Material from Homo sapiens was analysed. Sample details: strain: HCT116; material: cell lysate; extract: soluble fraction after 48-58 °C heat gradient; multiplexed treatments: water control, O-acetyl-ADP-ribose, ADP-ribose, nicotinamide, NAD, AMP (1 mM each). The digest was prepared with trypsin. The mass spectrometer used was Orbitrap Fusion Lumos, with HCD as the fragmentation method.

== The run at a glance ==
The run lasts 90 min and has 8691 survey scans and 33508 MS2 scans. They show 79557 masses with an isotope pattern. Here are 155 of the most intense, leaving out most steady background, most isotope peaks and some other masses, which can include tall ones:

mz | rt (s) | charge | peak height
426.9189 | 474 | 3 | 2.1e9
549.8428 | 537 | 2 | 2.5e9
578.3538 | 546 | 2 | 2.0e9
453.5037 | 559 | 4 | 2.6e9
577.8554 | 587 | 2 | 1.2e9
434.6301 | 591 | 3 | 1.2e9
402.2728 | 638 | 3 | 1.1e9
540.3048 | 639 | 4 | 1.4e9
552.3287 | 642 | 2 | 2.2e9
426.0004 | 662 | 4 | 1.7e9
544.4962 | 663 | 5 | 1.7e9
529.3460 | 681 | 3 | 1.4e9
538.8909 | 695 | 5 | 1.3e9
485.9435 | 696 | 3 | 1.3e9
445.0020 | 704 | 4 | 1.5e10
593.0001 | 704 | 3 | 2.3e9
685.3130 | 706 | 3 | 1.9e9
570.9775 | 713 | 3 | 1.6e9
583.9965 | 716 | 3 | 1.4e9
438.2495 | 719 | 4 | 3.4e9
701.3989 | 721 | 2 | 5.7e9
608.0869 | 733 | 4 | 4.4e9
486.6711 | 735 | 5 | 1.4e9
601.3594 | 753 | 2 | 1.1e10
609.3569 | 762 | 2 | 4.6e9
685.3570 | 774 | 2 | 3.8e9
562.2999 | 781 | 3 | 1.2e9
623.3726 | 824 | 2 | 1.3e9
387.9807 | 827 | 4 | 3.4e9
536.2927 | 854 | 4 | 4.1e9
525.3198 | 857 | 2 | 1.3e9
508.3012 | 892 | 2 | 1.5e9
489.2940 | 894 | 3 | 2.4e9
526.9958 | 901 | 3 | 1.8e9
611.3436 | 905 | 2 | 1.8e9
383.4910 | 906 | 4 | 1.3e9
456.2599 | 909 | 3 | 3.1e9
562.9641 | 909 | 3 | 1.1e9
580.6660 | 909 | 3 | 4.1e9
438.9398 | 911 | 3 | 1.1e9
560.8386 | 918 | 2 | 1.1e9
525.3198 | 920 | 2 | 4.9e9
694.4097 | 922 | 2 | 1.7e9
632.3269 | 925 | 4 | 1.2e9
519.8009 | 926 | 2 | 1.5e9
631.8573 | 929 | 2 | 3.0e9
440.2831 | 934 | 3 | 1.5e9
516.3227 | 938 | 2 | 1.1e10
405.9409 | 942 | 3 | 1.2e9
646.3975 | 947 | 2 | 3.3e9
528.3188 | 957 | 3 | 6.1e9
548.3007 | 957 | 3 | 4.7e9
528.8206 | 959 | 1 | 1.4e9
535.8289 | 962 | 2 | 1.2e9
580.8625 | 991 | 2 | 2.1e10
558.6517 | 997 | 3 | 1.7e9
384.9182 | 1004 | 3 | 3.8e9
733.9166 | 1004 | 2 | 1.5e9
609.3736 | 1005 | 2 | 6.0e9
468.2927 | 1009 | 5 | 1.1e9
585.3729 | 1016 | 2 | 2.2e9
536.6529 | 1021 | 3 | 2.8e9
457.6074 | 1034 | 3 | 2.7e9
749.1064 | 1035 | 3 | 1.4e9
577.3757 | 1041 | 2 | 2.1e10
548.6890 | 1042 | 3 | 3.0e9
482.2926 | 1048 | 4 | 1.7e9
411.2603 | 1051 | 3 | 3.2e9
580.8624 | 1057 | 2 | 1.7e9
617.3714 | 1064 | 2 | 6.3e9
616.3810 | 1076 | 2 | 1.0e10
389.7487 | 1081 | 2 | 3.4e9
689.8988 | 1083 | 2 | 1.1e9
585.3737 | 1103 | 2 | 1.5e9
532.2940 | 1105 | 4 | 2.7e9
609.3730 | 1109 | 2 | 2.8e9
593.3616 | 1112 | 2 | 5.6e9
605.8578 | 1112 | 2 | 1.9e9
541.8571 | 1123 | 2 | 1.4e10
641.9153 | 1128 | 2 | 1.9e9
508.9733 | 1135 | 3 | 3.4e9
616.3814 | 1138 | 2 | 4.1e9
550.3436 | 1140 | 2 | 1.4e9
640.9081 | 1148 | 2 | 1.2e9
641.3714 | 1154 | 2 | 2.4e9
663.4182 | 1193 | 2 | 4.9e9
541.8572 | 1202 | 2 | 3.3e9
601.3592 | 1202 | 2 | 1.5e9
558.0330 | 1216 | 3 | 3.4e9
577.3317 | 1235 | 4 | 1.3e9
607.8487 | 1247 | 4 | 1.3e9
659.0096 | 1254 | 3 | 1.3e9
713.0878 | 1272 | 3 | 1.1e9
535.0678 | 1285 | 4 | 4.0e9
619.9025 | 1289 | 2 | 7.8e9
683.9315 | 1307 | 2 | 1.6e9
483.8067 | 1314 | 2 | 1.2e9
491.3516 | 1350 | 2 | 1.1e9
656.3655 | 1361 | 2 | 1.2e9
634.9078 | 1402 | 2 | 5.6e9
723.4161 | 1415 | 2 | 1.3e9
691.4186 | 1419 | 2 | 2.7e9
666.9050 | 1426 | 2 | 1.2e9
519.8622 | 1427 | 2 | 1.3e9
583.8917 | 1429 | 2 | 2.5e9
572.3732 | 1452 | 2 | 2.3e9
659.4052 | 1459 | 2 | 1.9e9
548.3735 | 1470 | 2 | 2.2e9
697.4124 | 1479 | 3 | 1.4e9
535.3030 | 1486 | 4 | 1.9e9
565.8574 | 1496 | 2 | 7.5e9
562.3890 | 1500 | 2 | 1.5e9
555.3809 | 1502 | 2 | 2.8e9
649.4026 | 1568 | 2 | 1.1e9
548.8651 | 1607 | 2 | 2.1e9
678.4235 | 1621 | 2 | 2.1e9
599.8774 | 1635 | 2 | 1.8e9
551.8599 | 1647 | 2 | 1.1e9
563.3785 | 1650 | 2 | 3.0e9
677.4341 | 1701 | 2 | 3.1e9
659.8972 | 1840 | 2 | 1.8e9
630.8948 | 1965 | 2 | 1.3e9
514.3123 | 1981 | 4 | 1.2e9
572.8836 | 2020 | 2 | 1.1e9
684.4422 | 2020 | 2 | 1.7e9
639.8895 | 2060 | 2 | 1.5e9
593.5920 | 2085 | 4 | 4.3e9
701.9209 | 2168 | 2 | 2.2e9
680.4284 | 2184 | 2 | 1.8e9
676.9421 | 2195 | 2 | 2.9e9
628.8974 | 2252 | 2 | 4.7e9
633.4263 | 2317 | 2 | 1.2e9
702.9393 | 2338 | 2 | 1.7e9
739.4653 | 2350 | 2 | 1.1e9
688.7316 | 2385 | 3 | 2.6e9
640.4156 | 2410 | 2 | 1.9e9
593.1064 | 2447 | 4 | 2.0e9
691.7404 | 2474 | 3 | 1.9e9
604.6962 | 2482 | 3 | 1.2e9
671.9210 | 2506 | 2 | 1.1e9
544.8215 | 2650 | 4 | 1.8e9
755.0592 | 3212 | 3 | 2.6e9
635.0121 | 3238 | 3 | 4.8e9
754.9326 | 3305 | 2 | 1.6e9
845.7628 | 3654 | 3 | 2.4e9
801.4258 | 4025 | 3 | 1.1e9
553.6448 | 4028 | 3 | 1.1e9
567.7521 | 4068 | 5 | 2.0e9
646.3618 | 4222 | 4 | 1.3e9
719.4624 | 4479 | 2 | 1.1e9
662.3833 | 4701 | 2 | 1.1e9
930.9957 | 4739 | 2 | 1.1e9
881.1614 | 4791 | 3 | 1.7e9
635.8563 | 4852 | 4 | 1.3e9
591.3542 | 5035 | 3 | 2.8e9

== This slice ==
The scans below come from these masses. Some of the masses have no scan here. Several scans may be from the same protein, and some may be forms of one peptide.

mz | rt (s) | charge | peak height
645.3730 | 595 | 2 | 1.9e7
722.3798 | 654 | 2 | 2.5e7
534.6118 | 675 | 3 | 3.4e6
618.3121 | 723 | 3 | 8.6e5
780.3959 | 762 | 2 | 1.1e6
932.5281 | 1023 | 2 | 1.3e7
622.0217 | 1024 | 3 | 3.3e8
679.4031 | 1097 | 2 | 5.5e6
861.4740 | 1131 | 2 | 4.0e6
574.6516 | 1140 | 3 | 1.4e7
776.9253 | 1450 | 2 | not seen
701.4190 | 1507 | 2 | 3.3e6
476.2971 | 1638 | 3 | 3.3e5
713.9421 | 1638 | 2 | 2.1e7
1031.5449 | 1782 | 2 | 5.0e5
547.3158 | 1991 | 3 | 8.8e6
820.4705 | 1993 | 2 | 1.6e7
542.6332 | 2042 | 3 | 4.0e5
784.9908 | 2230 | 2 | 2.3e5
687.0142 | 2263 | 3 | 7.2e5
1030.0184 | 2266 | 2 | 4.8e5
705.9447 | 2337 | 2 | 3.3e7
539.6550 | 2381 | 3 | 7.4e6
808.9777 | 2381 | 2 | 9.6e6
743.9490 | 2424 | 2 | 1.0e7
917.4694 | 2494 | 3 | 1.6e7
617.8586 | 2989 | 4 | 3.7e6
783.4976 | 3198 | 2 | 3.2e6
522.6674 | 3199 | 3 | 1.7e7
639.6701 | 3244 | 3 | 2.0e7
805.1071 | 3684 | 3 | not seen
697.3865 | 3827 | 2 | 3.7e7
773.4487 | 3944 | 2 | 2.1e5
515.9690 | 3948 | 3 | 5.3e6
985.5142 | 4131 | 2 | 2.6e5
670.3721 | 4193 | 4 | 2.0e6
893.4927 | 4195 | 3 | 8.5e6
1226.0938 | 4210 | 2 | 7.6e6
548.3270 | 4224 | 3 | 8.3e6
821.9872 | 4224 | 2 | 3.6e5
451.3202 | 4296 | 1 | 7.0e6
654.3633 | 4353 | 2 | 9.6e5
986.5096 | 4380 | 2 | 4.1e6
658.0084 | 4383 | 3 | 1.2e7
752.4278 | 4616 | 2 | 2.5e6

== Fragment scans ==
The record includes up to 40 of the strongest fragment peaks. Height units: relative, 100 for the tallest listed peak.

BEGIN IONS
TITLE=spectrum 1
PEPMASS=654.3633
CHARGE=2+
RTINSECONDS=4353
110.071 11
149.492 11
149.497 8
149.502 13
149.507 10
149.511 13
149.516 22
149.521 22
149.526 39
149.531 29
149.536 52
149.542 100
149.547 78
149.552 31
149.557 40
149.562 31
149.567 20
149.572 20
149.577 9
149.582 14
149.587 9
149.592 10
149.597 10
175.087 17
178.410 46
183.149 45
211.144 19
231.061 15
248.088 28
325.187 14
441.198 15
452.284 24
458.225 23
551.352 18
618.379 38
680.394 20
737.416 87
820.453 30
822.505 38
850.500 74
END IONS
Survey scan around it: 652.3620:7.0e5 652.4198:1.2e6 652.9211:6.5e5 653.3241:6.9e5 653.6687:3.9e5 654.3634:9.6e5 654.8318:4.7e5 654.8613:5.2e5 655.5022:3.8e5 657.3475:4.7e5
Match: (+304.21)-FVEGLPIND
Confidence in the match: 99%
Annotated peaks: 248.088 (y2), 458.225 (y4), 452.284 (b1), 551.352 (b2), 680.394 (b3), 737.416 (b4), 850.500 (b5), 231.061 (y2-NH3), 441.198 (y4-NH3), 822.505 (a5), 325.187 (int PIN)

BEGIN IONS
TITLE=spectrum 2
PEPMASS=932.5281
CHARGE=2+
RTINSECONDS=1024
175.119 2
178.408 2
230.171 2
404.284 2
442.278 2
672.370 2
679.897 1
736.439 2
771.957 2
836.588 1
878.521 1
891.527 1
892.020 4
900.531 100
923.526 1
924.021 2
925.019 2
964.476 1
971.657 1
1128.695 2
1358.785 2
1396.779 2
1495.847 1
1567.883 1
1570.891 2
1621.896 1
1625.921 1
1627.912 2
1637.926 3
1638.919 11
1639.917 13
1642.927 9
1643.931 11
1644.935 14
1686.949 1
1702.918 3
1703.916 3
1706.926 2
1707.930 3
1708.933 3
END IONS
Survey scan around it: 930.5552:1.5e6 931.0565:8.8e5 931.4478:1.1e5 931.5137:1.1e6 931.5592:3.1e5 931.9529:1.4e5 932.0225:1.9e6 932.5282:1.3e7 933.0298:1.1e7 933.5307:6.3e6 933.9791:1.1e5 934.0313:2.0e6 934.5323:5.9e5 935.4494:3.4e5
Match: (+304.21)-VK(+304.21)YETELAM(+15.99)R
Confidence in the match: 90%
Annotated peaks: 175.119 (y1), 404.284 (b1), 836.588 (b2), 1128.695 (b4), 1358.785 (b6), 679.897 (b6++), 736.439 (b7++), 771.957 (b8++), 442.278 (y4-CH4SO), 672.370 (y6-CH4SO), 964.476 (y8-CH4SO), 1396.779 (y9-CH4SO), 971.657 (a3), 900.531 (precursor-CH4SO++), 923.526 (precursor-H2O++), 924.021 (precursor-NH3++)

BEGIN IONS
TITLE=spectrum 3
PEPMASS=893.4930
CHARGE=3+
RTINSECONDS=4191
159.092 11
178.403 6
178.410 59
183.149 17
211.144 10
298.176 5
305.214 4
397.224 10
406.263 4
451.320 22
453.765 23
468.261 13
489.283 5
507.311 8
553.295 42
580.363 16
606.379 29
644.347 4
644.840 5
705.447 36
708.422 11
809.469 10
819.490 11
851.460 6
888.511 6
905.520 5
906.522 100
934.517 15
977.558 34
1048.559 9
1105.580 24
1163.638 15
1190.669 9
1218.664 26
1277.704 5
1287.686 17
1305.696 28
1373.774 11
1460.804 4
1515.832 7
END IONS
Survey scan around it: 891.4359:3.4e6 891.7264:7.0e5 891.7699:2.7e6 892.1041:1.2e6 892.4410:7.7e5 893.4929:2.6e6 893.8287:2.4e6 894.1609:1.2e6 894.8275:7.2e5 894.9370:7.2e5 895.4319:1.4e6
Match: (+304.21)-TTVVNDNGLSPIWAPTQEK(+304.21)
Confidence in the match: 99%
Annotated peaks: 451.320 (y1), 580.363 (y2), 708.422 (y3), 809.469 (y4), 906.522 (y5), 453.765 (y5++), 977.558 (y6), 489.283 (y6++), 1163.638 (y7), 1373.774 (y9), 1460.804 (y10), 406.263 (b1), 507.311 (b2), 606.379 (b3), 705.447 (b4), 819.490 (b5), 934.517 (b6), 1048.559 (b7), 1105.580 (b8), 1218.664 (b9), 1305.696 (b10), 1515.832 (b12), 888.511 (y5-H2O), 1287.686 (b10-H2O), 1190.669 (a9), 1277.704 (a10), 183.149 (int PI-CO), 211.144 (int PI), 298.176 (int LSP), 397.224 (int PIW), 468.261 (int PIWA), 159.092 (imm W), 305.214 (tag ion)

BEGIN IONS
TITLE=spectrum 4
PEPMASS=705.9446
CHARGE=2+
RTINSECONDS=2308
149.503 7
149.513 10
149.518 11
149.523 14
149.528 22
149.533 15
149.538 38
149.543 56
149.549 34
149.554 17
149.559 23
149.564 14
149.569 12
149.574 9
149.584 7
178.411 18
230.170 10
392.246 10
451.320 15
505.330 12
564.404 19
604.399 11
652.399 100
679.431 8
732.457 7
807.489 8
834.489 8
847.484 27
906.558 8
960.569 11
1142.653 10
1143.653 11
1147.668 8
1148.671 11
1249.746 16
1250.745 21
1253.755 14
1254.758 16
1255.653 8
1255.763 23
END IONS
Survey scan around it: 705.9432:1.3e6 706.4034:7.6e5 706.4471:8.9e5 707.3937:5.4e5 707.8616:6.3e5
Match: (+304.21)-SIVQDIK(+304.21)
Confidence in the match: 90%
Runners-up: (+304.21)-SLVQDLK(+304.21) - 10%
I/L variants: identical fragment masses.
Annotated peaks under the best match: 451.320 (y1), 564.404 (y2), 679.431 (y3), 807.489 (y4), 906.558 (y5), 392.246 (b1), 505.330 (b2), 604.399 (b3), 732.457 (b4), 847.484 (b5), 960.569 (b6)

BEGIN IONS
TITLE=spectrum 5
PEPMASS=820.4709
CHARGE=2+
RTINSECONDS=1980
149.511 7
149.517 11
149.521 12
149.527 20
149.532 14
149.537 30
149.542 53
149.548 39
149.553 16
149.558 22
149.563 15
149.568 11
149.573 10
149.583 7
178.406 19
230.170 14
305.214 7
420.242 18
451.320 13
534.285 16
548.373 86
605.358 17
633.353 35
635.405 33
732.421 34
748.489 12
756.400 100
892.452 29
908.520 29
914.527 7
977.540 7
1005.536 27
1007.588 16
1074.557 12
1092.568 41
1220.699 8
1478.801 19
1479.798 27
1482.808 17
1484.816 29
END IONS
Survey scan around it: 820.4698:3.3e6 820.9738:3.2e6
Match: (+304.21)-DNVVC(+57.02)LSPK(+304.21)
Confidence in the match: 99%
Annotated peaks: 451.320 (y1), 548.373 (y2), 635.405 (y3), 748.489 (y4), 908.520 (y5), 1007.588 (y6), 1220.699 (y8), 420.242 (b1), 534.285 (b2), 633.353 (b3), 732.421 (b4), 892.452 (b5), 1005.536 (b6), 1092.568 (b7), 1074.557 (b7-H2O), 605.358 (a3), 977.540 (a6), 305.214 (tag ion)

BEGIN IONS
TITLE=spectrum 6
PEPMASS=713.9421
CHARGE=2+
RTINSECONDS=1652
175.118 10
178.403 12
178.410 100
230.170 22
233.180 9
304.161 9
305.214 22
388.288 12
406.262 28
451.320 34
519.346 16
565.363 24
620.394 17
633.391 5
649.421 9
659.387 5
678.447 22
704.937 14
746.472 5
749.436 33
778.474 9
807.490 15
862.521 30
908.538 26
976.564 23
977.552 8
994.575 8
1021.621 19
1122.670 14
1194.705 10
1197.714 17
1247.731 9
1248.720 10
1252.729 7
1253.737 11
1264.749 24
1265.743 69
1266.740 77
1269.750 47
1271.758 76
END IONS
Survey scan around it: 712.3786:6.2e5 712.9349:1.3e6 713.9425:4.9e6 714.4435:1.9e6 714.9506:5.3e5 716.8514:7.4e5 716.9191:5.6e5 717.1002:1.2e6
Match: (+304.21)-TLTELNK(+304.21)
Confidence in the match: 99%
Annotated peaks: 451.320 (y1), 565.363 (y2), 678.447 (y3), 807.490 (y4), 908.538 (y5), 1021.621 (y6), 406.262 (b1), 519.346 (b2), 620.394 (b3), 749.436 (b4), 862.521 (b5), 976.564 (b6), 704.937 (precursor-H2O++), 305.214 (tag ion)

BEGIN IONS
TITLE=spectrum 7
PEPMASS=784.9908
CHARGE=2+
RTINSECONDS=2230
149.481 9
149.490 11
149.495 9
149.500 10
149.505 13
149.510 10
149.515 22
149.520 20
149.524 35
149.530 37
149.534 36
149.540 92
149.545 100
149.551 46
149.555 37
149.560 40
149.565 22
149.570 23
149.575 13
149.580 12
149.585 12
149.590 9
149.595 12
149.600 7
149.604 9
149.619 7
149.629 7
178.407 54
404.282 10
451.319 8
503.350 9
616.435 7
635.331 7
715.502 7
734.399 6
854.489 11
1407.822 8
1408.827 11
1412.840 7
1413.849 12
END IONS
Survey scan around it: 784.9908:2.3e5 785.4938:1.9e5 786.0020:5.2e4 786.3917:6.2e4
Match: (+304.21)-VVLAC(+57.02)SALK(+304.21)
Confidence in the match: 55%
Runners-up: another sequence or form - 45%
Annotated peaks: 451.319 (y1), 404.282 (b1), 503.350 (b2), 616.435 (b3)

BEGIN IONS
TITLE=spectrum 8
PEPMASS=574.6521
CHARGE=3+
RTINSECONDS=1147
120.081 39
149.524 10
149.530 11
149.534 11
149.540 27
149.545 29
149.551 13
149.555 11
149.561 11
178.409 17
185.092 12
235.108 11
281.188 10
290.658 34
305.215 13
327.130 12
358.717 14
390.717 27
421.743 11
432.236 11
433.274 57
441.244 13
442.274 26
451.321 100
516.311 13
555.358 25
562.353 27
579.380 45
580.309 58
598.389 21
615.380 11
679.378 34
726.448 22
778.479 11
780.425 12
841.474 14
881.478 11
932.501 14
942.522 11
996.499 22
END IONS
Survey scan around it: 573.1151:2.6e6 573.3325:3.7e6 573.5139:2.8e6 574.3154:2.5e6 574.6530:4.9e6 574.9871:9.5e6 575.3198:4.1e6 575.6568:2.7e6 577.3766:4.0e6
Match: (+304.21)-QM(+15.99)VTTDFQK(+304.21)
Confidence in the match: 99%
Annotated peaks: 451.321 (y1), 579.380 (y2), 726.448 (y3), 841.474 (y4), 942.522 (y5), 433.274 (b1), 580.309 (b2), 679.378 (b3), 780.425 (b4), 881.478 (b5), 996.499 (b6), 562.353 (y2-NH3), 516.311 (b2-CH4SO), 615.380 (b3-CH4SO), 932.501 (b6-CH4SO), 120.081 (imm F), 305.215 (tag ion)

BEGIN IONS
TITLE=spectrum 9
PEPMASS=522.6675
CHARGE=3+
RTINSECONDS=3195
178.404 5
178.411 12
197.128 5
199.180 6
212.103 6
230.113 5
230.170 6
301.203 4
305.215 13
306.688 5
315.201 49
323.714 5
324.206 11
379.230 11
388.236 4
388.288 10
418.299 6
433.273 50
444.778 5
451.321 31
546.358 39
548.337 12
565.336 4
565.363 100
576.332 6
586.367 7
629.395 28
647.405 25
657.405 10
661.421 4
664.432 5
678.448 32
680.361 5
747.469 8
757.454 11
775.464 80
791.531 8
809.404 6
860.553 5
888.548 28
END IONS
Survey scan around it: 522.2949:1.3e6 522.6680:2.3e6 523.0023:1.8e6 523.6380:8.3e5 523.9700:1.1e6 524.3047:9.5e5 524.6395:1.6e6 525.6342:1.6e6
Match: (+304.21)-QLTQLINK(+304.21)
Confidence in the match: 99%
Annotated peaks: 451.321 (y1), 565.363 (y2), 678.448 (y3), 791.531 (y4), 433.273 (b1), 546.358 (b2), 647.405 (b3), 775.464 (b4), 888.548 (b5), 548.337 (y2-NH3), 661.421 (y3-NH3), 629.395 (b3-H2O), 757.454 (b4-H2O), 747.469 (a4), 860.553 (a5), 212.103 (int TQ-H2O), 230.113 (int TQ), 305.215 (tag ion)
Another precursor seems to contribute: (+304.21)-LM(+15.99)DEVAGIVAAR [z=3] - 565.336 (b2), 586.367 (y6), 657.405 (y7), 680.361 (b3), 809.404 (b4)

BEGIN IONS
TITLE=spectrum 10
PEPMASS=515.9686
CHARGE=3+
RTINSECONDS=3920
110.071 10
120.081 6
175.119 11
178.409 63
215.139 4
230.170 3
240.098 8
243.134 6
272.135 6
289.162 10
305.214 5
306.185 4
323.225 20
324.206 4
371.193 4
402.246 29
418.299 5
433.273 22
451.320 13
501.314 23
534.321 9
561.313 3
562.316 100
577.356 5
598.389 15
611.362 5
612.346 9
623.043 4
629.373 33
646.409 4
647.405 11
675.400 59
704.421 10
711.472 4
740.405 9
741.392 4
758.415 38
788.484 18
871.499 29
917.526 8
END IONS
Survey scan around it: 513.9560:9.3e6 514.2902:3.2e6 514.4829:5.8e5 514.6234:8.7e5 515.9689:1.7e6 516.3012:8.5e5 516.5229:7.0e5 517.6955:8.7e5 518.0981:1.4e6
Match: (+304.21)-QEILEQVLNR
Confidence in the match: 99%
Annotated peaks: 175.119 (y1), 289.162 (y2), 402.246 (y3), 501.314 (y4), 629.373 (y5), 758.415 (y6), 871.499 (y7), 433.273 (b1), 562.316 (b2), 675.400 (b3), 788.484 (b4), 917.526 (b5), 272.135 (y2-NH3), 612.346 (y5-NH3), 740.405 (y6-H2O), 741.392 (y6-NH3), 534.321 (a2), 647.405 (a3), 215.139 (int EI-CO), 243.134 (int EI), 371.193 (int LEQ), 305.214 (tag ion)

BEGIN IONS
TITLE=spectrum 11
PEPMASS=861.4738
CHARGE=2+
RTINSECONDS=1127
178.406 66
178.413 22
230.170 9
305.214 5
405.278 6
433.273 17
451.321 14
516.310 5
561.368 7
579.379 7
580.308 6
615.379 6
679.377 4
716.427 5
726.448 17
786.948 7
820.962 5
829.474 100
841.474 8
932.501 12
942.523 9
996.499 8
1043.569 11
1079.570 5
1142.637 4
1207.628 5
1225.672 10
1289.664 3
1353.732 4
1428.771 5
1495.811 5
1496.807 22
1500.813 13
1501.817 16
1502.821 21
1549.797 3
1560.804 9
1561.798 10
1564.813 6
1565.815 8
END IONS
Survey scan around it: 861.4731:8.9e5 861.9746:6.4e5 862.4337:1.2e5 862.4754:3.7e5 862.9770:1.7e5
Same neutral mass as scan 8, in a different charge state and at about the same time. Shared peaks include that scan's b2, b3, b6, y1, y2, y3, y4 and y5.
Match: (+304.21)-QM(+15.99)VTTDFQK(+304.21)
Confidence in the match: 99%
Annotated peaks: 451.321 (y1), 579.379 (y2), 726.448 (y3), 841.474 (y4), 942.523 (y5), 1043.569 (y6), 1142.637 (y7), 1289.664 (y8), 433.273 (b1), 580.308 (b2), 679.377 (b3), 996.499 (b6), 561.368 (y2-H2O), 1225.672 (y8-CH4SO), 516.310 (b2-CH4SO), 615.379 (b3-CH4SO), 716.427 (b4-CH4SO), 932.501 (b6-CH4SO), 1079.570 (b7-CH4SO), 1207.628 (b8-CH4SO), 405.278 (a1), 829.474 (precursor-CH4SO++), 305.214 (tag ion)

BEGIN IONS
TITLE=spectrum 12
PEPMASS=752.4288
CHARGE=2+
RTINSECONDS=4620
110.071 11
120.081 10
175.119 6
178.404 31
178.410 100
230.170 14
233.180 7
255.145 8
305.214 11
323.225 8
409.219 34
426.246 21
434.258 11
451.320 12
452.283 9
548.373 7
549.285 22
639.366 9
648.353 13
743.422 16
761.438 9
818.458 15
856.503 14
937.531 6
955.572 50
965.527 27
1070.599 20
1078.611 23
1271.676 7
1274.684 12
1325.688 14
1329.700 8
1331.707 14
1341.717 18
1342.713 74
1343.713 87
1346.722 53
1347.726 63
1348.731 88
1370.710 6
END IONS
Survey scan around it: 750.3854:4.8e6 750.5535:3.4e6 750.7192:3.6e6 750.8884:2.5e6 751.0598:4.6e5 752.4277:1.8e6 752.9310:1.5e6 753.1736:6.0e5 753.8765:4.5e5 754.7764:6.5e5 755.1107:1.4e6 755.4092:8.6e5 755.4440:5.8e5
Match: (+304.21)-EDVLGFLPGPR
Confidence in the match: 99%
Annotated peaks: 175.119 (y1), 426.246 (y4), 743.422 (y7), 856.503 (y8), 955.572 (y9), 1070.599 (y10), 434.258 (b1), 549.285 (b2), 648.353 (b3), 761.438 (b4), 818.458 (b5), 965.527 (b6), 1078.611 (b7), 255.145 (y2-NH3), 409.219 (y4-NH3), 937.531 (a6), 120.081 (imm F), 305.214 (tag ion)

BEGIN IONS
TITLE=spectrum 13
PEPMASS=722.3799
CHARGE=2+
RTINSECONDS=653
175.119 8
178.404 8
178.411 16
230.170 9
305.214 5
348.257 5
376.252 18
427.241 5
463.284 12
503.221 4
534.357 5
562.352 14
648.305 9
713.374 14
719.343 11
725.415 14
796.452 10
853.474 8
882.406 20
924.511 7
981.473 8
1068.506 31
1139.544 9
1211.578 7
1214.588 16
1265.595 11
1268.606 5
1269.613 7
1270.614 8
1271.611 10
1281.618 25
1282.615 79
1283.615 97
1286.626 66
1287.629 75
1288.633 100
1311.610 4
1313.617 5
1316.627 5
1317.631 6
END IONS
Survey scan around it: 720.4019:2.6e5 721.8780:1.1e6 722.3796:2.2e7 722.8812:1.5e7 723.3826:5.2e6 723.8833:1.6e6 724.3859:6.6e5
Match: (+304.21)-ASVYAGAGGSGSR
Confidence in the match: 99%
Annotated peaks: 175.119 (y1), 648.305 (y8), 719.343 (y9), 882.406 (y10), 981.473 (y11), 1068.506 (y12), 376.252 (b1), 463.284 (b2), 562.352 (b3), 725.415 (b4), 796.452 (b5), 853.474 (b6), 924.511 (b7), 503.221 (y6-NH3), 348.257 (a1), 534.357 (a3), 713.374 (precursor-H2O++), 305.214 (tag ion)

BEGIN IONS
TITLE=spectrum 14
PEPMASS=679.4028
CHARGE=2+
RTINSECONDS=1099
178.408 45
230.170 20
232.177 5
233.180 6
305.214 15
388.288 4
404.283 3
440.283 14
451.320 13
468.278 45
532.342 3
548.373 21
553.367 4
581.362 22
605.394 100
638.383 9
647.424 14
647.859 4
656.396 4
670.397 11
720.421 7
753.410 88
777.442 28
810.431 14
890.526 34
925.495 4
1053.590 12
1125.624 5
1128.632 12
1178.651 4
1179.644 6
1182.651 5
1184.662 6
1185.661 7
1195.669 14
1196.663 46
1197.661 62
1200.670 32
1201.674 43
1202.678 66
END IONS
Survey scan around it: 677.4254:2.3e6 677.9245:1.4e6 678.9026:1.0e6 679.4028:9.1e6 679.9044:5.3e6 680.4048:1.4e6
Match: (+304.21)-YLGDGPK(+304.21)
Confidence in the match: 99%
Annotated peaks: 451.320 (y1), 548.373 (y2), 605.394 (y3), 720.421 (y4), 777.442 (y5), 890.526 (y6), 468.278 (b1), 581.362 (b2), 638.383 (b3), 753.410 (b4), 810.431 (b5), 440.283 (a1), 553.367 (a2), 670.397 (precursor-H2O++), 305.214 (tag ion)

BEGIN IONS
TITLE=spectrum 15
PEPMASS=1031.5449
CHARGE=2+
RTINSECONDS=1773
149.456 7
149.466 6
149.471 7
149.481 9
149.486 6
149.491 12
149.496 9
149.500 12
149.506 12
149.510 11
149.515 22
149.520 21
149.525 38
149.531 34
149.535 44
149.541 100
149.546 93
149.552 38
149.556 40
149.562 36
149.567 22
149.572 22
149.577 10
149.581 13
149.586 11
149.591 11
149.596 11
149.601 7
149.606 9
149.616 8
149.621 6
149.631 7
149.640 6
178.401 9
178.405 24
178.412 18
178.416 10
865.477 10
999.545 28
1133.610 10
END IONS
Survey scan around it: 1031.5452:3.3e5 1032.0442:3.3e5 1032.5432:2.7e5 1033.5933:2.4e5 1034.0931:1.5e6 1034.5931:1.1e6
Match: (+304.21)-SLC(+57.02)LSPSEASQM(+15.99)K(+304.21)
Confidence in the match: 60%
Runners-up: another sequence or form - 40%
Annotated peaks: 865.477 (b5), 1133.610 (y8-CH4SO), 999.545 (precursor-CH4SO++)

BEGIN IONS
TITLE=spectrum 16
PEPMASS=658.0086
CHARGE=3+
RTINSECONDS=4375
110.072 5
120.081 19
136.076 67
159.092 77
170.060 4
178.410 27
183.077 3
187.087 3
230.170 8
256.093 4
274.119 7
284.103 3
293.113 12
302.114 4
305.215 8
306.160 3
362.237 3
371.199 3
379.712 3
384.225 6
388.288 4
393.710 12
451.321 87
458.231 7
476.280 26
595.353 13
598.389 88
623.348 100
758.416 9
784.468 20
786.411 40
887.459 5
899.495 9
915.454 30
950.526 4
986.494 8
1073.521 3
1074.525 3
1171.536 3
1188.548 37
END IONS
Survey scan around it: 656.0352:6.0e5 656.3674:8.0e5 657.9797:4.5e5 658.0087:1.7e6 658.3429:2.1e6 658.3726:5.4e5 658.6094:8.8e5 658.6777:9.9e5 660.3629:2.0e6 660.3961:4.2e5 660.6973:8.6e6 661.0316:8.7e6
Match: (+304.21)-GNFYEASDWFK(+304.21)
Confidence in the match: 99%
Annotated peaks: 451.321 (y1), 598.389 (y2), 784.468 (y3), 899.495 (y4), 362.237 (b1), 476.280 (b2), 623.348 (b3), 786.411 (b4), 915.454 (b5), 986.494 (b6), 1073.521 (b7), 1188.548 (b8), 384.225 (y3-NH3++), 595.353 (a3), 758.416 (a4), 887.459 (a5), 274.119 (int DW-CO), 293.113 (int YE), 302.114 (int DW), 120.081 (imm F), 136.076 (imm Y), 159.092 (imm W), 305.215 (tag ion), 1074.525 (b7 iso1)

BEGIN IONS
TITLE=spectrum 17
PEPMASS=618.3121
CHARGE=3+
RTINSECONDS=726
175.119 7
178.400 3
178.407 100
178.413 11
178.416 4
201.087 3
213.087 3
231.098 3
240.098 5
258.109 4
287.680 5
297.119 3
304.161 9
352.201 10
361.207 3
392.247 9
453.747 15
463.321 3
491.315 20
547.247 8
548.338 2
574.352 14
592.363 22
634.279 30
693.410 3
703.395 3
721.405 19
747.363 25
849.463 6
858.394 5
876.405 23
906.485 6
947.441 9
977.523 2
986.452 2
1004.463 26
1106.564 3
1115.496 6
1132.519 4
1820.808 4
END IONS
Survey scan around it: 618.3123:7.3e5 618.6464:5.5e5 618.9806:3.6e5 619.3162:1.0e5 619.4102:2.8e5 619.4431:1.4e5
Match: (+304.21)-SVTEQGAELSNEER
Confidence in the match: 99%
Annotated peaks: 175.119 (y1), 304.161 (y2), 547.247 (y4), 634.279 (y5), 747.363 (y6), 876.405 (y7), 947.441 (y8), 1004.463 (y9), 1132.519 (y10), 392.247 (b1), 491.315 (b2), 592.363 (b3), 721.405 (b4), 849.463 (b5), 906.485 (b6), 977.523 (b7), 1106.564 (b8), 858.394 (y7-H2O), 986.452 (y9-H2O), 1115.496 (y10-NH3), 574.352 (b3-H2O), 703.395 (b4-H2O), 463.321 (a2), 693.410 (a4), 201.087 (int AE), 213.087 (int TE-H2O), 231.098 (int TE), 240.098 (int EQ-H2O), 258.109 (int EQ)

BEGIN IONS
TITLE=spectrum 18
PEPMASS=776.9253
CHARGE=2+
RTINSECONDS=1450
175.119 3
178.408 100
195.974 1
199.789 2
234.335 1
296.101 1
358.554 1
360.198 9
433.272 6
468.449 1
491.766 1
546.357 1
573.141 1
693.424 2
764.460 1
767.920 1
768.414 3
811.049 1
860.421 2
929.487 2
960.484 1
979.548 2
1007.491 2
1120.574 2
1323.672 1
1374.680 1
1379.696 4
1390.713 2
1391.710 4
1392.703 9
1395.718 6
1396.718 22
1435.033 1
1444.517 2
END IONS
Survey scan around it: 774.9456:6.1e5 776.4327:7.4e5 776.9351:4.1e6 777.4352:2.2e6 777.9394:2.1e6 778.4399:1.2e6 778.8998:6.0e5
Match: (+304.21)-QIFANTVDNAR
Confidence in the match: 99%
Annotated peaks: 175.119 (y1), 360.198 (y3), 860.421 (y8), 1007.491 (y9), 1120.574 (y10), 433.272 (b1), 546.357 (b2), 693.424 (b3), 764.460 (b4), 979.548 (b6), 767.920 (precursor-H2O++), 768.414 (precursor-NH3++)

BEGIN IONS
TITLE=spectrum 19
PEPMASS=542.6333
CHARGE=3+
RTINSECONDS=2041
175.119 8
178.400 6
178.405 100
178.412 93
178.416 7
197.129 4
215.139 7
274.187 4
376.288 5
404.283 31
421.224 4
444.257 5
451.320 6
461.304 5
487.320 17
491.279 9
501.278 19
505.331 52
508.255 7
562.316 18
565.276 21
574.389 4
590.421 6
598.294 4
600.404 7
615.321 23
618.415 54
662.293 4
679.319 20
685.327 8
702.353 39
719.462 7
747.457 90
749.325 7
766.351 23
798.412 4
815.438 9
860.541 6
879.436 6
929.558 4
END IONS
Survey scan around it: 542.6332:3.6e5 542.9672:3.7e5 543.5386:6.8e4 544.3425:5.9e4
Match: (+304.21)-VTLELSNGSM(+15.99)VR
Confidence in the match: 99%
Annotated peaks: 175.119 (y1), 274.187 (y2), 421.224 (y3), 508.255 (y4), 565.276 (y5), 679.319 (y6), 766.351 (y7), 879.436 (y8), 404.283 (b1), 505.331 (b2), 618.415 (b3), 747.457 (b4), 860.541 (b5), 444.257 (y4-CH4SO), 501.278 (y5-CH4SO), 615.321 (y6-CH4SO), 662.293 (y6-NH3), 702.353 (y7-CH4SO), 749.325 (y7-NH3), 815.438 (y8-CH4SO), 487.320 (b2-H2O), 600.404 (b3-H2O), 929.558 (b6-H2O), 376.288 (a1), 590.421 (a3), 719.462 (a4), 197.129 (int TL-H2O), 215.139 (int TL)

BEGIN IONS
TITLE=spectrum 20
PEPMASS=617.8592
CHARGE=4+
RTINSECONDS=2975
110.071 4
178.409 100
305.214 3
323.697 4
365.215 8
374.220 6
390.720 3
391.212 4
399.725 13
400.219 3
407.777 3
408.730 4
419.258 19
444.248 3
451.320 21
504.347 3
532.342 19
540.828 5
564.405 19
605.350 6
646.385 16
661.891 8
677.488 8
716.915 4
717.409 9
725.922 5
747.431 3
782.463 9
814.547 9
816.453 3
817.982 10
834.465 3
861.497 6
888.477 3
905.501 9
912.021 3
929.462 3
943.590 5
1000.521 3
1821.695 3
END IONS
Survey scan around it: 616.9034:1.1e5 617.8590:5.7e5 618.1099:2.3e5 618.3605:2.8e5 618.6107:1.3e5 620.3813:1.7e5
Match: (+304.21)-NLNTSALQLEHEHLIK(+304.21)
Confidence in the match: 99%
Annotated peaks: 451.320 (y1), 564.405 (y2), 677.488 (y3), 814.547 (y4), 407.777 (y4++), 943.590 (y5), 540.828 (y6++), 605.350 (y7++), 661.891 (y8++), 725.922 (y9++), 782.463 (y10++), 817.982 (y11++), 861.497 (y12++), 912.021 (y13++), 419.258 (b1), 532.342 (b2), 646.385 (b3), 747.431 (b4), 834.465 (b5), 905.501 (b6), 716.915 (y9-H2O++), 717.409 (y9-NH3++), 816.453 (b5-H2O), 888.477 (b6-NH3), 504.347 (a2), 400.219 (int SALQ), 110.071 (imm H), 305.214 (tag ion)

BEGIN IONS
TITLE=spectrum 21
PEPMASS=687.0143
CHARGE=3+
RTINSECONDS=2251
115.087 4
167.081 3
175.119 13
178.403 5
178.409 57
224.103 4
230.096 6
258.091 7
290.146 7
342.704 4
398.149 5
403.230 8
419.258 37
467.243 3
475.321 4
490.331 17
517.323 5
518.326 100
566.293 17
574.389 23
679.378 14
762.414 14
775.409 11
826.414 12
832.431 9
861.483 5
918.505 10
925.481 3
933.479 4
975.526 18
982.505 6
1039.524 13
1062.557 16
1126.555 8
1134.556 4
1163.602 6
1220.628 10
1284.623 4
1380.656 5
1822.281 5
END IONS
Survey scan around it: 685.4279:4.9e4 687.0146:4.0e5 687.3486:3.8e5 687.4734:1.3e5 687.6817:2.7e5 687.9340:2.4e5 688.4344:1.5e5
Match: (+304.21)-NVPC(+57.02)GTSGGVM(+15.99)IYIDR
Confidence in the match: 99%
Annotated peaks: 175.119 (y1), 290.146 (y2), 403.230 (y3), 566.293 (y4), 679.378 (y5), 826.414 (y6), 925.481 (y7), 982.505 (y8), 1039.524 (y9), 1126.555 (y10), 1284.623 (y12), 419.258 (b1), 518.326 (b2), 775.409 (b4), 832.431 (b5), 933.479 (b6), 1134.556 (b9), 1380.656 (b11), 762.414 (y6-CH4SO), 861.483 (y7-CH4SO), 918.505 (y8-CH4SO), 975.526 (y9-CH4SO), 1062.557 (y10-CH4SO), 1163.602 (y11-CH4SO), 1220.628 (y12-CH4SO), 490.331 (a2), 230.096 (int PC(+57.02)-CO), 258.091 (int PC(+57.02))

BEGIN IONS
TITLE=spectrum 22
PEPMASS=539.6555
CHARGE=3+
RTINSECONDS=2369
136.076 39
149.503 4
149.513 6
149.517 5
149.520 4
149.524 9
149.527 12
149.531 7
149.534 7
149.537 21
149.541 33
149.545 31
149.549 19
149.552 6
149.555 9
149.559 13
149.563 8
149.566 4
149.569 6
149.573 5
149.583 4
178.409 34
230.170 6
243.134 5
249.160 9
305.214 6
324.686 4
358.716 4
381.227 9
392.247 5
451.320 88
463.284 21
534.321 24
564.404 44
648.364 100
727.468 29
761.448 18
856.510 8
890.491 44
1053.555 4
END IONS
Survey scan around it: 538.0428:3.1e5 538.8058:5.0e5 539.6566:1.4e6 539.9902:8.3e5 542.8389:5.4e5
Match: (+304.21)-SAANLEYLK(+304.21)
Confidence in the match: 99%
Annotated peaks: 451.320 (y1), 564.404 (y2), 727.468 (y3), 856.510 (y4), 392.247 (b1), 463.284 (b2), 534.321 (b3), 648.364 (b4), 761.448 (b5), 890.491 (b6), 1053.555 (b7), 243.134 (int LE), 136.076 (imm Y), 305.214 (tag ion)

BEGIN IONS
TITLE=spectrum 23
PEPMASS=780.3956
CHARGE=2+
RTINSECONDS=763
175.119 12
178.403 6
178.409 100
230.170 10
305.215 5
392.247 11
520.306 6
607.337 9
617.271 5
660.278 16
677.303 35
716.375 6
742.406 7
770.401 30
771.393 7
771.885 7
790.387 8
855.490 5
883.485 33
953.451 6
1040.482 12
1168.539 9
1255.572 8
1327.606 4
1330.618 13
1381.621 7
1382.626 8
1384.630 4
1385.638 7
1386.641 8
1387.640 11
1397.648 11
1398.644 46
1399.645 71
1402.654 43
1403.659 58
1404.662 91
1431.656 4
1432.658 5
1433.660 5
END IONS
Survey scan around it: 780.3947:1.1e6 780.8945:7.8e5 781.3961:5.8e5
Match: (+304.21)-SQSYIPTSGC(+57.02)R
Confidence in the match: 99%
Annotated peaks: 175.119 (y1), 677.303 (y6), 790.387 (y7), 953.451 (y8), 1040.482 (y9), 1168.539 (y10), 392.247 (b1), 520.306 (b2), 607.337 (b3), 770.401 (b4), 883.485 (b5), 660.278 (y6-NH3), 742.406 (a4), 855.490 (a5), 771.393 (precursor-H2O++), 771.885 (precursor-NH3++), 305.215 (tag ion)

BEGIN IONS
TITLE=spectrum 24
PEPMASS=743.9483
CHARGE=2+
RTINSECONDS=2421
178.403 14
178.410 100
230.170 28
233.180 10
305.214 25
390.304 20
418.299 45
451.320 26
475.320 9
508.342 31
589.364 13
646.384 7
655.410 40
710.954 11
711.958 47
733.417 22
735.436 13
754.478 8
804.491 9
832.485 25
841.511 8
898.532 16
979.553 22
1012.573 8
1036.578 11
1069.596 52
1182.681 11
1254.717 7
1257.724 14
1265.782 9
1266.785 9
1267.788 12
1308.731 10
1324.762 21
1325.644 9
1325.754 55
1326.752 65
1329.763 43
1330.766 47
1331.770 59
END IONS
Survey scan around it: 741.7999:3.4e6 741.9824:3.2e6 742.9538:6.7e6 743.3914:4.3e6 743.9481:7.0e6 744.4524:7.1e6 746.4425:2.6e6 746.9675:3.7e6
Match: (+304.21)-IGNGSVFGK(+304.21)
Confidence in the match: 99%
Annotated peaks: 451.320 (y1), 508.342 (y2), 655.410 (y3), 754.478 (y4), 841.511 (y5), 898.532 (y6), 1012.573 (y7), 1069.596 (y8), 418.299 (b1), 475.320 (b2), 589.364 (b3), 646.384 (b4), 733.417 (b5), 832.485 (b6), 979.553 (b7), 1036.578 (b8), 390.304 (a1), 804.491 (a6), 735.436 (precursor-NH3++), 305.214 (tag ion)

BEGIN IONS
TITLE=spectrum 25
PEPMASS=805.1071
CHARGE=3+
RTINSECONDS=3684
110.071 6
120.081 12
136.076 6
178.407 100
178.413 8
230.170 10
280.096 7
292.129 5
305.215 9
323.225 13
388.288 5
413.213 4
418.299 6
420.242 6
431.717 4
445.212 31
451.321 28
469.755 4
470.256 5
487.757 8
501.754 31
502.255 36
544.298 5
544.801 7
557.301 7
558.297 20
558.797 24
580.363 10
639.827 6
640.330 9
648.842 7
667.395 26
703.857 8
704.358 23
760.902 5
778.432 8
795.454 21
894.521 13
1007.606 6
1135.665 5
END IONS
Match: (+304.21)-DHM(+15.99)GQLLYQLVQSEK(+304.21)
Confidence in the match: 99%
Annotated peaks: 451.321 (y1), 580.363 (y2), 667.395 (y3), 795.454 (y4), 894.521 (y5), 1007.606 (y6), 1135.665 (y7), 420.242 (b1), 557.301 (b2), 445.212 (b5++), 501.754 (b6++), 558.297 (b7++), 639.827 (b8++), 703.857 (b9++), 778.432 (y4-NH3), 292.129 (int YQ), 110.071 (imm H), 136.076 (imm Y), 305.215 (tag ion), 502.255 (b6++ iso1), 558.797 (b7++ iso1), 640.330 (b8++ iso1)

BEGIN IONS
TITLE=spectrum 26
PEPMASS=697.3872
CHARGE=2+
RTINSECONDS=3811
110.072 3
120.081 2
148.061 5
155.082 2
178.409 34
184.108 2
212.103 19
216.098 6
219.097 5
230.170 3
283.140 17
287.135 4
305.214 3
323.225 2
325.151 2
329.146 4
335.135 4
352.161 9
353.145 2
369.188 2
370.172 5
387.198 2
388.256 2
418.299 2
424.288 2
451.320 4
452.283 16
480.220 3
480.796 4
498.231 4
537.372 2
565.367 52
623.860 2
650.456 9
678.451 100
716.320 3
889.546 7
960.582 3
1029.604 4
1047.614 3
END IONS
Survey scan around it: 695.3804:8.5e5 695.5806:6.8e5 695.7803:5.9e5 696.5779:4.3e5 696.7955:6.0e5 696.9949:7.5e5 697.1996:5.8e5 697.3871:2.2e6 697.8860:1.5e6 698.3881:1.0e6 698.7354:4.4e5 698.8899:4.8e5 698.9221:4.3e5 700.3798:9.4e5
Match: (+304.21)-FLIPNASQAE
Confidence in the match: 99%
Annotated peaks: 148.061 (y1), 219.097 (y2), 716.320 (y7), 452.283 (b1), 565.367 (b2), 678.451 (b3), 889.546 (b5), 960.582 (b6), 1047.614 (b7), 329.146 (y3-H2O), 1029.604 (b7-H2O), 424.288 (a1), 537.372 (a2), 650.456 (a3), 184.108 (int PN-CO), 212.103 (int PN), 216.098 (int SQ), 283.140 (int PNA), 287.135 (int ASQ), 370.172 (int PNAS), 498.231 (int PNASQ), 120.081 (imm F), 305.214 (tag ion)

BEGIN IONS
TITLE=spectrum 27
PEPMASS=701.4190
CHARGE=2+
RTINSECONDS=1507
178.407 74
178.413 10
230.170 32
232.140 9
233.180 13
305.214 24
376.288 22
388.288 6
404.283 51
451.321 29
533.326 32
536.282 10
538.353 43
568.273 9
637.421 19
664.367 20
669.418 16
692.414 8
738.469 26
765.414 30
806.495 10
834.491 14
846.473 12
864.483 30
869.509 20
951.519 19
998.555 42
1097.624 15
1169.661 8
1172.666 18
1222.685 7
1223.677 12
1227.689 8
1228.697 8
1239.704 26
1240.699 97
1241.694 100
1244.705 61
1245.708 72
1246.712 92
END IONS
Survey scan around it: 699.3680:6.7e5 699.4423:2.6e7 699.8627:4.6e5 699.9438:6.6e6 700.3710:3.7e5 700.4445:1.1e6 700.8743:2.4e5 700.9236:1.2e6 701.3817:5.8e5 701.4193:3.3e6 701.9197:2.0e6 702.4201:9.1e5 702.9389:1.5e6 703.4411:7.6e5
Match: (+304.21)-VEMTVSK(+304.21)
Confidence in the match: 99%
Annotated peaks: 451.321 (y1), 538.353 (y2), 637.421 (y3), 738.469 (y4), 869.509 (y5), 998.555 (y6), 404.283 (b1), 533.326 (b2), 664.367 (b3), 765.414 (b4), 864.483 (b5), 951.519 (b6), 846.473 (b5-H2O), 376.288 (a1), 692.414 (precursor-H2O++), 305.214 (tag ion)

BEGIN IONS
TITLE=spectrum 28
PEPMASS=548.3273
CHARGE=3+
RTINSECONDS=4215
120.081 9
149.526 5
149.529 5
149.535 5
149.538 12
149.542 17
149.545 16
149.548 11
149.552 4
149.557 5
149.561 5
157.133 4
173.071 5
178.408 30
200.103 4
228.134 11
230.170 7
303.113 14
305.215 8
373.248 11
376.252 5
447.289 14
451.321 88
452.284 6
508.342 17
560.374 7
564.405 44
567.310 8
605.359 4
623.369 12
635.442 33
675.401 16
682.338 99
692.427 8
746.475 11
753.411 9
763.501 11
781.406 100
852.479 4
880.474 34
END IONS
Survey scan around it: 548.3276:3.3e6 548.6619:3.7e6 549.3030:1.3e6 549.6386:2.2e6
Match: (+304.21)-FDDVVQAIK(+304.21)
Confidence in the match: 99%
Annotated peaks: 451.321 (y1), 564.405 (y2), 635.442 (y3), 763.501 (y4), 452.284 (b1), 567.310 (b2), 682.338 (b3), 781.406 (b4), 880.474 (b5), 746.475 (y4-NH3), 753.411 (a4), 852.479 (a5), 200.103 (int QA), 228.134 (int VQ), 120.081 (imm F), 305.215 (tag ion)

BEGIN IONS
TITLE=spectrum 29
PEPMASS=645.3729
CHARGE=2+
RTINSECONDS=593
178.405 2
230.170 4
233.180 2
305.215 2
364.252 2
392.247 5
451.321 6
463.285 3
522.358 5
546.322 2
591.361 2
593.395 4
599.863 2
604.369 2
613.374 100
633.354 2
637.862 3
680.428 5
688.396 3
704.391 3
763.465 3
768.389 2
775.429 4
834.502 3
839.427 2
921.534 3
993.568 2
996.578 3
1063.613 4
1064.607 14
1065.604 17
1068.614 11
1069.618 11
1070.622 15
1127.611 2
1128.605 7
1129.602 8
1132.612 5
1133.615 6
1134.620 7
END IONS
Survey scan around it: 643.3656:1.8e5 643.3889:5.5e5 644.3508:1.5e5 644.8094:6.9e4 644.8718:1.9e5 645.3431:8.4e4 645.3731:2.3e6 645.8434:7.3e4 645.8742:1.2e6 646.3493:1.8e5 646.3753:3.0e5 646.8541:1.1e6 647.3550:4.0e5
Match: (+304.21)-SAM(+15.99)SAAK(+304.21)
Confidence in the match: 90%
Annotated peaks: 451.321 (y1), 522.358 (y2), 593.395 (y3), 680.428 (y4), 392.247 (b1), 463.285 (b2), 768.389 (b5), 839.427 (b6), 763.465 (y5-CH4SO), 834.502 (y6-CH4SO), 546.322 (b3-CH4SO), 633.354 (b4-CH4SO), 704.391 (b5-CH4SO), 775.429 (b6-CH4SO), 364.252 (a1), 613.374 (precursor-CH4SO++), 305.215 (tag ion)

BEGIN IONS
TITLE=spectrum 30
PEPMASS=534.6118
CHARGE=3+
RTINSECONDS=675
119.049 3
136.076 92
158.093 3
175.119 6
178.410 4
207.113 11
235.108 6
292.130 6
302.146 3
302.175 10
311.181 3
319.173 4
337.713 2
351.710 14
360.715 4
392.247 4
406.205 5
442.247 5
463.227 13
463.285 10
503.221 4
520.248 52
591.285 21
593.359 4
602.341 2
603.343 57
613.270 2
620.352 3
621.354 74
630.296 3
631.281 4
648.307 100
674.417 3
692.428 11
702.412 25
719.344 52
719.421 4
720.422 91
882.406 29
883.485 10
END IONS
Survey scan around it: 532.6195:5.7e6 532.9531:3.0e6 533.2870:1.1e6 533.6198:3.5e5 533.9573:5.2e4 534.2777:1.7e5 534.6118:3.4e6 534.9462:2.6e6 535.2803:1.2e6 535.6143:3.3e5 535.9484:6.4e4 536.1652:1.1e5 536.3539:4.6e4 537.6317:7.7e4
Compared with scan 13, the neutral mass is about 158.07 Da heavier. The peaks in common include that scan's y1, y8, y9 and y10. Moved by the same mass: that scan's b2 to 621.354 (b4 here), b3 to 720.422 (b5 here), b4 to 883.485 (b6 here).
Match: (+304.21)-SAASVYAGAGGSGSR
Confidence in the match: 99%
Annotated peaks: 175.119 (y1), 319.173 (y3), 406.205 (y4), 463.227 (y5), 520.248 (y6), 591.285 (y7), 648.307 (y8), 719.344 (y9), 882.406 (y10), 392.247 (b1), 463.285 (b2), 621.354 (b4), 720.422 (b5), 883.485 (b6), 158.093 (y1-NH3), 302.146 (y3-NH3), 503.221 (y6-NH3), 630.296 (y8-H2O), 631.281 (y8-NH3), 603.343 (b4-H2O), 702.412 (b5-H2O), 593.359 (a4), 692.428 (a5), 207.113 (int YA-CO), 235.108 (int YA), 292.130 (int YAG), 136.076 (imm Y)

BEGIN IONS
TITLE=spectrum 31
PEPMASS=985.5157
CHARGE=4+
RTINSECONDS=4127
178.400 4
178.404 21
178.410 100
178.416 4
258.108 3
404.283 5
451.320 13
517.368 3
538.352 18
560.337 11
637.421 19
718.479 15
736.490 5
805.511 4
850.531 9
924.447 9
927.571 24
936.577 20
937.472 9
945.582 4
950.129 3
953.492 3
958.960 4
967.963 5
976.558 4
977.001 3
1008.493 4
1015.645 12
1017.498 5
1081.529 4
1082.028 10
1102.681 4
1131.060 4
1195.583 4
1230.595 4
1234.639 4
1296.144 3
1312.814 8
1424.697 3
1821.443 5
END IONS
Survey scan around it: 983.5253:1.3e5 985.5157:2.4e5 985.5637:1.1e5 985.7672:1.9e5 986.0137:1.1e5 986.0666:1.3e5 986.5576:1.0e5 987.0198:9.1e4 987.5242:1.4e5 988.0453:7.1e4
Match: (+304.21)-LVSSSNAM(+15.99)ENASHQASVQVESLQEQLNVVSK(+304.21) picked at isotope +1
Confidence in the match: 85%
Runners-up: another sequence or form - 15%
Annotated peaks: 451.320 (y1), 538.352 (y2), 637.421 (y3), 736.490 (y4), 850.531 (y5), 517.368 (b2), 1424.697 (b11), 924.447 (b15++), 967.963 (b16++), 1017.498 (b17++), 1081.529 (b18++), 1131.060 (b19++), 1195.583 (b20++), 718.479 (y4-H2O), 958.960 (b16-H2O++), 1008.493 (b17-H2O++), 1230.595 (b21-NH3++), 1082.028 (b18++ iso1)

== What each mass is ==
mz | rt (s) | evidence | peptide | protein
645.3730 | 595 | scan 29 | (+304.21)-SAM(+15.99)SAAK(+304.21) | MDH1
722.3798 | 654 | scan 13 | (+304.21)-ASVYAGAGGSGSR | KRT18 (or a close relative)
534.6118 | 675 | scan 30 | (+304.21)-SAASVYAGAGGSGSR | KRT18 (or a close relative)
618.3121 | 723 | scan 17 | (+304.21)-SVTEQGAELSNEER | YWHAZ
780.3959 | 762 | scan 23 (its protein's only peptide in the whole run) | (+304.21)-SQSYIPTSGC(+57.02)R | PLEKHA2 (rests on one peptide)
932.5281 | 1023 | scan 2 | (+304.21)-VK(+304.21)YETELAM(+15.99)R | KRT18 (or a close relative)
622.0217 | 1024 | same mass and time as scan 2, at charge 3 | (+304.21)-VK(+304.21)YETELAM(+15.99)R | KRT18 (or a close relative)
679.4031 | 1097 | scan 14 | (+304.21)-YLGDGPK(+304.21) | PSMC1
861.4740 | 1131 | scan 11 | (+304.21)-QM(+15.99)VTTDFQK(+304.21) | PSMB3
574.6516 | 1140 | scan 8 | (+304.21)-QM(+15.99)VTTDFQK(+304.21) | PSMB3
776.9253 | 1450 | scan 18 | (+304.21)-QIFANTVDNAR | KRT18 (or a close relative)
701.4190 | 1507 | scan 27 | (+304.21)-VEMTVSK(+304.21) | QTRT2
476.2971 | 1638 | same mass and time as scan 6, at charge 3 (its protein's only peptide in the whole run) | (+304.21)-TLTELNK(+304.21) | SNAP23 (rests on one peptide)
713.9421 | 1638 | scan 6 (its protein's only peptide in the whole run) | (+304.21)-TLTELNK(+304.21) | SNAP23 (rests on one peptide)
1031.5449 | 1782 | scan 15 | (+304.21)-SLC(+57.02)LSPSEASQM(+15.99)K(+304.21) (uncertain) | ANAPC1, if the peptide is right
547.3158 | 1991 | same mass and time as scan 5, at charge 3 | (+304.21)-DNVVC(+57.02)LSPK(+304.21) | NMD3
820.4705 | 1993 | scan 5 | (+304.21)-DNVVC(+57.02)LSPK(+304.21) | NMD3
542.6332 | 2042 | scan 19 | (+304.21)-VTLELSNGSM(+15.99)VR | ANAPC1
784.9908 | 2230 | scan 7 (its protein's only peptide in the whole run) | (+304.21)-VVLAC(+57.02)SALK(+304.21) (uncertain) | IDNK, if the peptide is right (rests on one peptide)
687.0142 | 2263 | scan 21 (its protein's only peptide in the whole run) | (+304.21)-NVPC(+57.02)GTSGGVM(+15.99)IYIDR | ERLIN1 (rests on one peptide)
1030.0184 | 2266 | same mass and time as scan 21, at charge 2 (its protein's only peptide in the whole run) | (+304.21)-NVPC(+57.02)GTSGGVM(+15.99)IYIDR | ERLIN1 (rests on one peptide)
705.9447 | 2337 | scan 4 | (+304.21)-SIVQDIK(+304.21) | NMD3 (or a close relative)
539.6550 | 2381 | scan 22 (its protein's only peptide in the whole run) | (+304.21)-SAANLEYLK(+304.21) | RGPD5 (or a close relative) (rests on one peptide)
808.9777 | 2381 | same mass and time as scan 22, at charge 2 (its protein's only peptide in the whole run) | (+304.21)-SAANLEYLK(+304.21) | RGPD5 (or a close relative) (rests on one peptide)
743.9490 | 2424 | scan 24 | (+304.21)-IGNGSVFGK(+304.21) | MDH1
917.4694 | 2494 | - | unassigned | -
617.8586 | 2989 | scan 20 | (+304.21)-NLNTSALQLEHEHLIK(+304.21) | TRIP11
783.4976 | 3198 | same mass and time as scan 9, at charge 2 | (+304.21)-QLTQLINK(+304.21) | TRIP11
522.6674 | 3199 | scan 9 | (+304.21)-QLTQLINK(+304.21) | TRIP11
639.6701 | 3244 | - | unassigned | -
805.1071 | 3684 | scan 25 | (+304.21)-DHM(+15.99)GQLLYQLVQSEK(+304.21) | EIF4G3
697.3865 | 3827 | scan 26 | (+304.21)-FLIPNASQAE | YWHAZ
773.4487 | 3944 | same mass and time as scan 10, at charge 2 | (+304.21)-QEILEQVLNR | FANCI
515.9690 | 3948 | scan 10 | (+304.21)-QEILEQVLNR | FANCI
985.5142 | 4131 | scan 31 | (+304.21)-LVSSSNAM(+15.99)ENASHQASVQVESLQEQLNVVSK(+304.21) picked at isotope +1 | TRIP11
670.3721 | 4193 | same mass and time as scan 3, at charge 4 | (+304.21)-TTVVNDNGLSPIWAPTQEK(+304.21) | PLCG2
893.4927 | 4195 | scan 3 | (+304.21)-TTVVNDNGLSPIWAPTQEK(+304.21) | PLCG2
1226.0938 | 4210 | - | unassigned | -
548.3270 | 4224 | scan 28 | (+304.21)-FDDVVQAIK(+304.21) | PLCG2
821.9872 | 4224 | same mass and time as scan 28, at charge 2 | (+304.21)-FDDVVQAIK(+304.21) | PLCG2
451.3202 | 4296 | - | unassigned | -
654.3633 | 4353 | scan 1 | (+304.21)-FVEGLPIND | MDH1
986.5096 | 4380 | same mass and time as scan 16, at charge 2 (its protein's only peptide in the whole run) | (+304.21)-GNFYEASDWFK(+304.21) | CTR9 (rests on one peptide)
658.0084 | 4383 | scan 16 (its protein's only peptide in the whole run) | (+304.21)-GNFYEASDWFK(+304.21) | CTR9 (rests on one peptide)
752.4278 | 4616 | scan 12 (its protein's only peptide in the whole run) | (+304.21)-EDVLGFLPGPR | PALM3 (rests on one peptide)

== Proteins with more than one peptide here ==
- Scans 1, 24 and 29: 3 peptides of Malate dehydrogenase, cytoplasmic (MDH1, P40925). These scans cover residues 24-32, 242-248 and 299-307 of its 334 residues.
- Scans 2, 13, 18 and 30: 4 peptides of Keratin, type I cytoskeletal 18 (KRT18, P05783). These scans cover residues 31-45, 139-149 and 166-175 of its 430 residues.
- Scans 3 and 28: 2 peptides of 1-phosphatidylinositol 4,5-bisphosphate phosphodiesterase gamma-2 (PLCG2, P16885). These scans cover residues 382-390 and 1101-1119 of its 1265 residues.
- Scans 4 and 5: 2 peptides of 60S ribosomal export protein NMD3 (NMD3, Q96D46). These scans cover residues 252-260 and 322-328 of its 503 residues. 1 of the peptides could also come from a close relative.
- Scans 9, 20 and 31: 3 peptides of Thyroid receptor-interacting protein 11 (TRIP11, Q15643). These scans cover residues 751-766, 805-812 and 1620-1650 of its 1979 residues.
- Scans 17 and 26: 2 peptides of 14-3-3 protein zeta/delta (YWHAZ, P63104). These scans cover residues 28-41 and 104-113 of its 245 residues.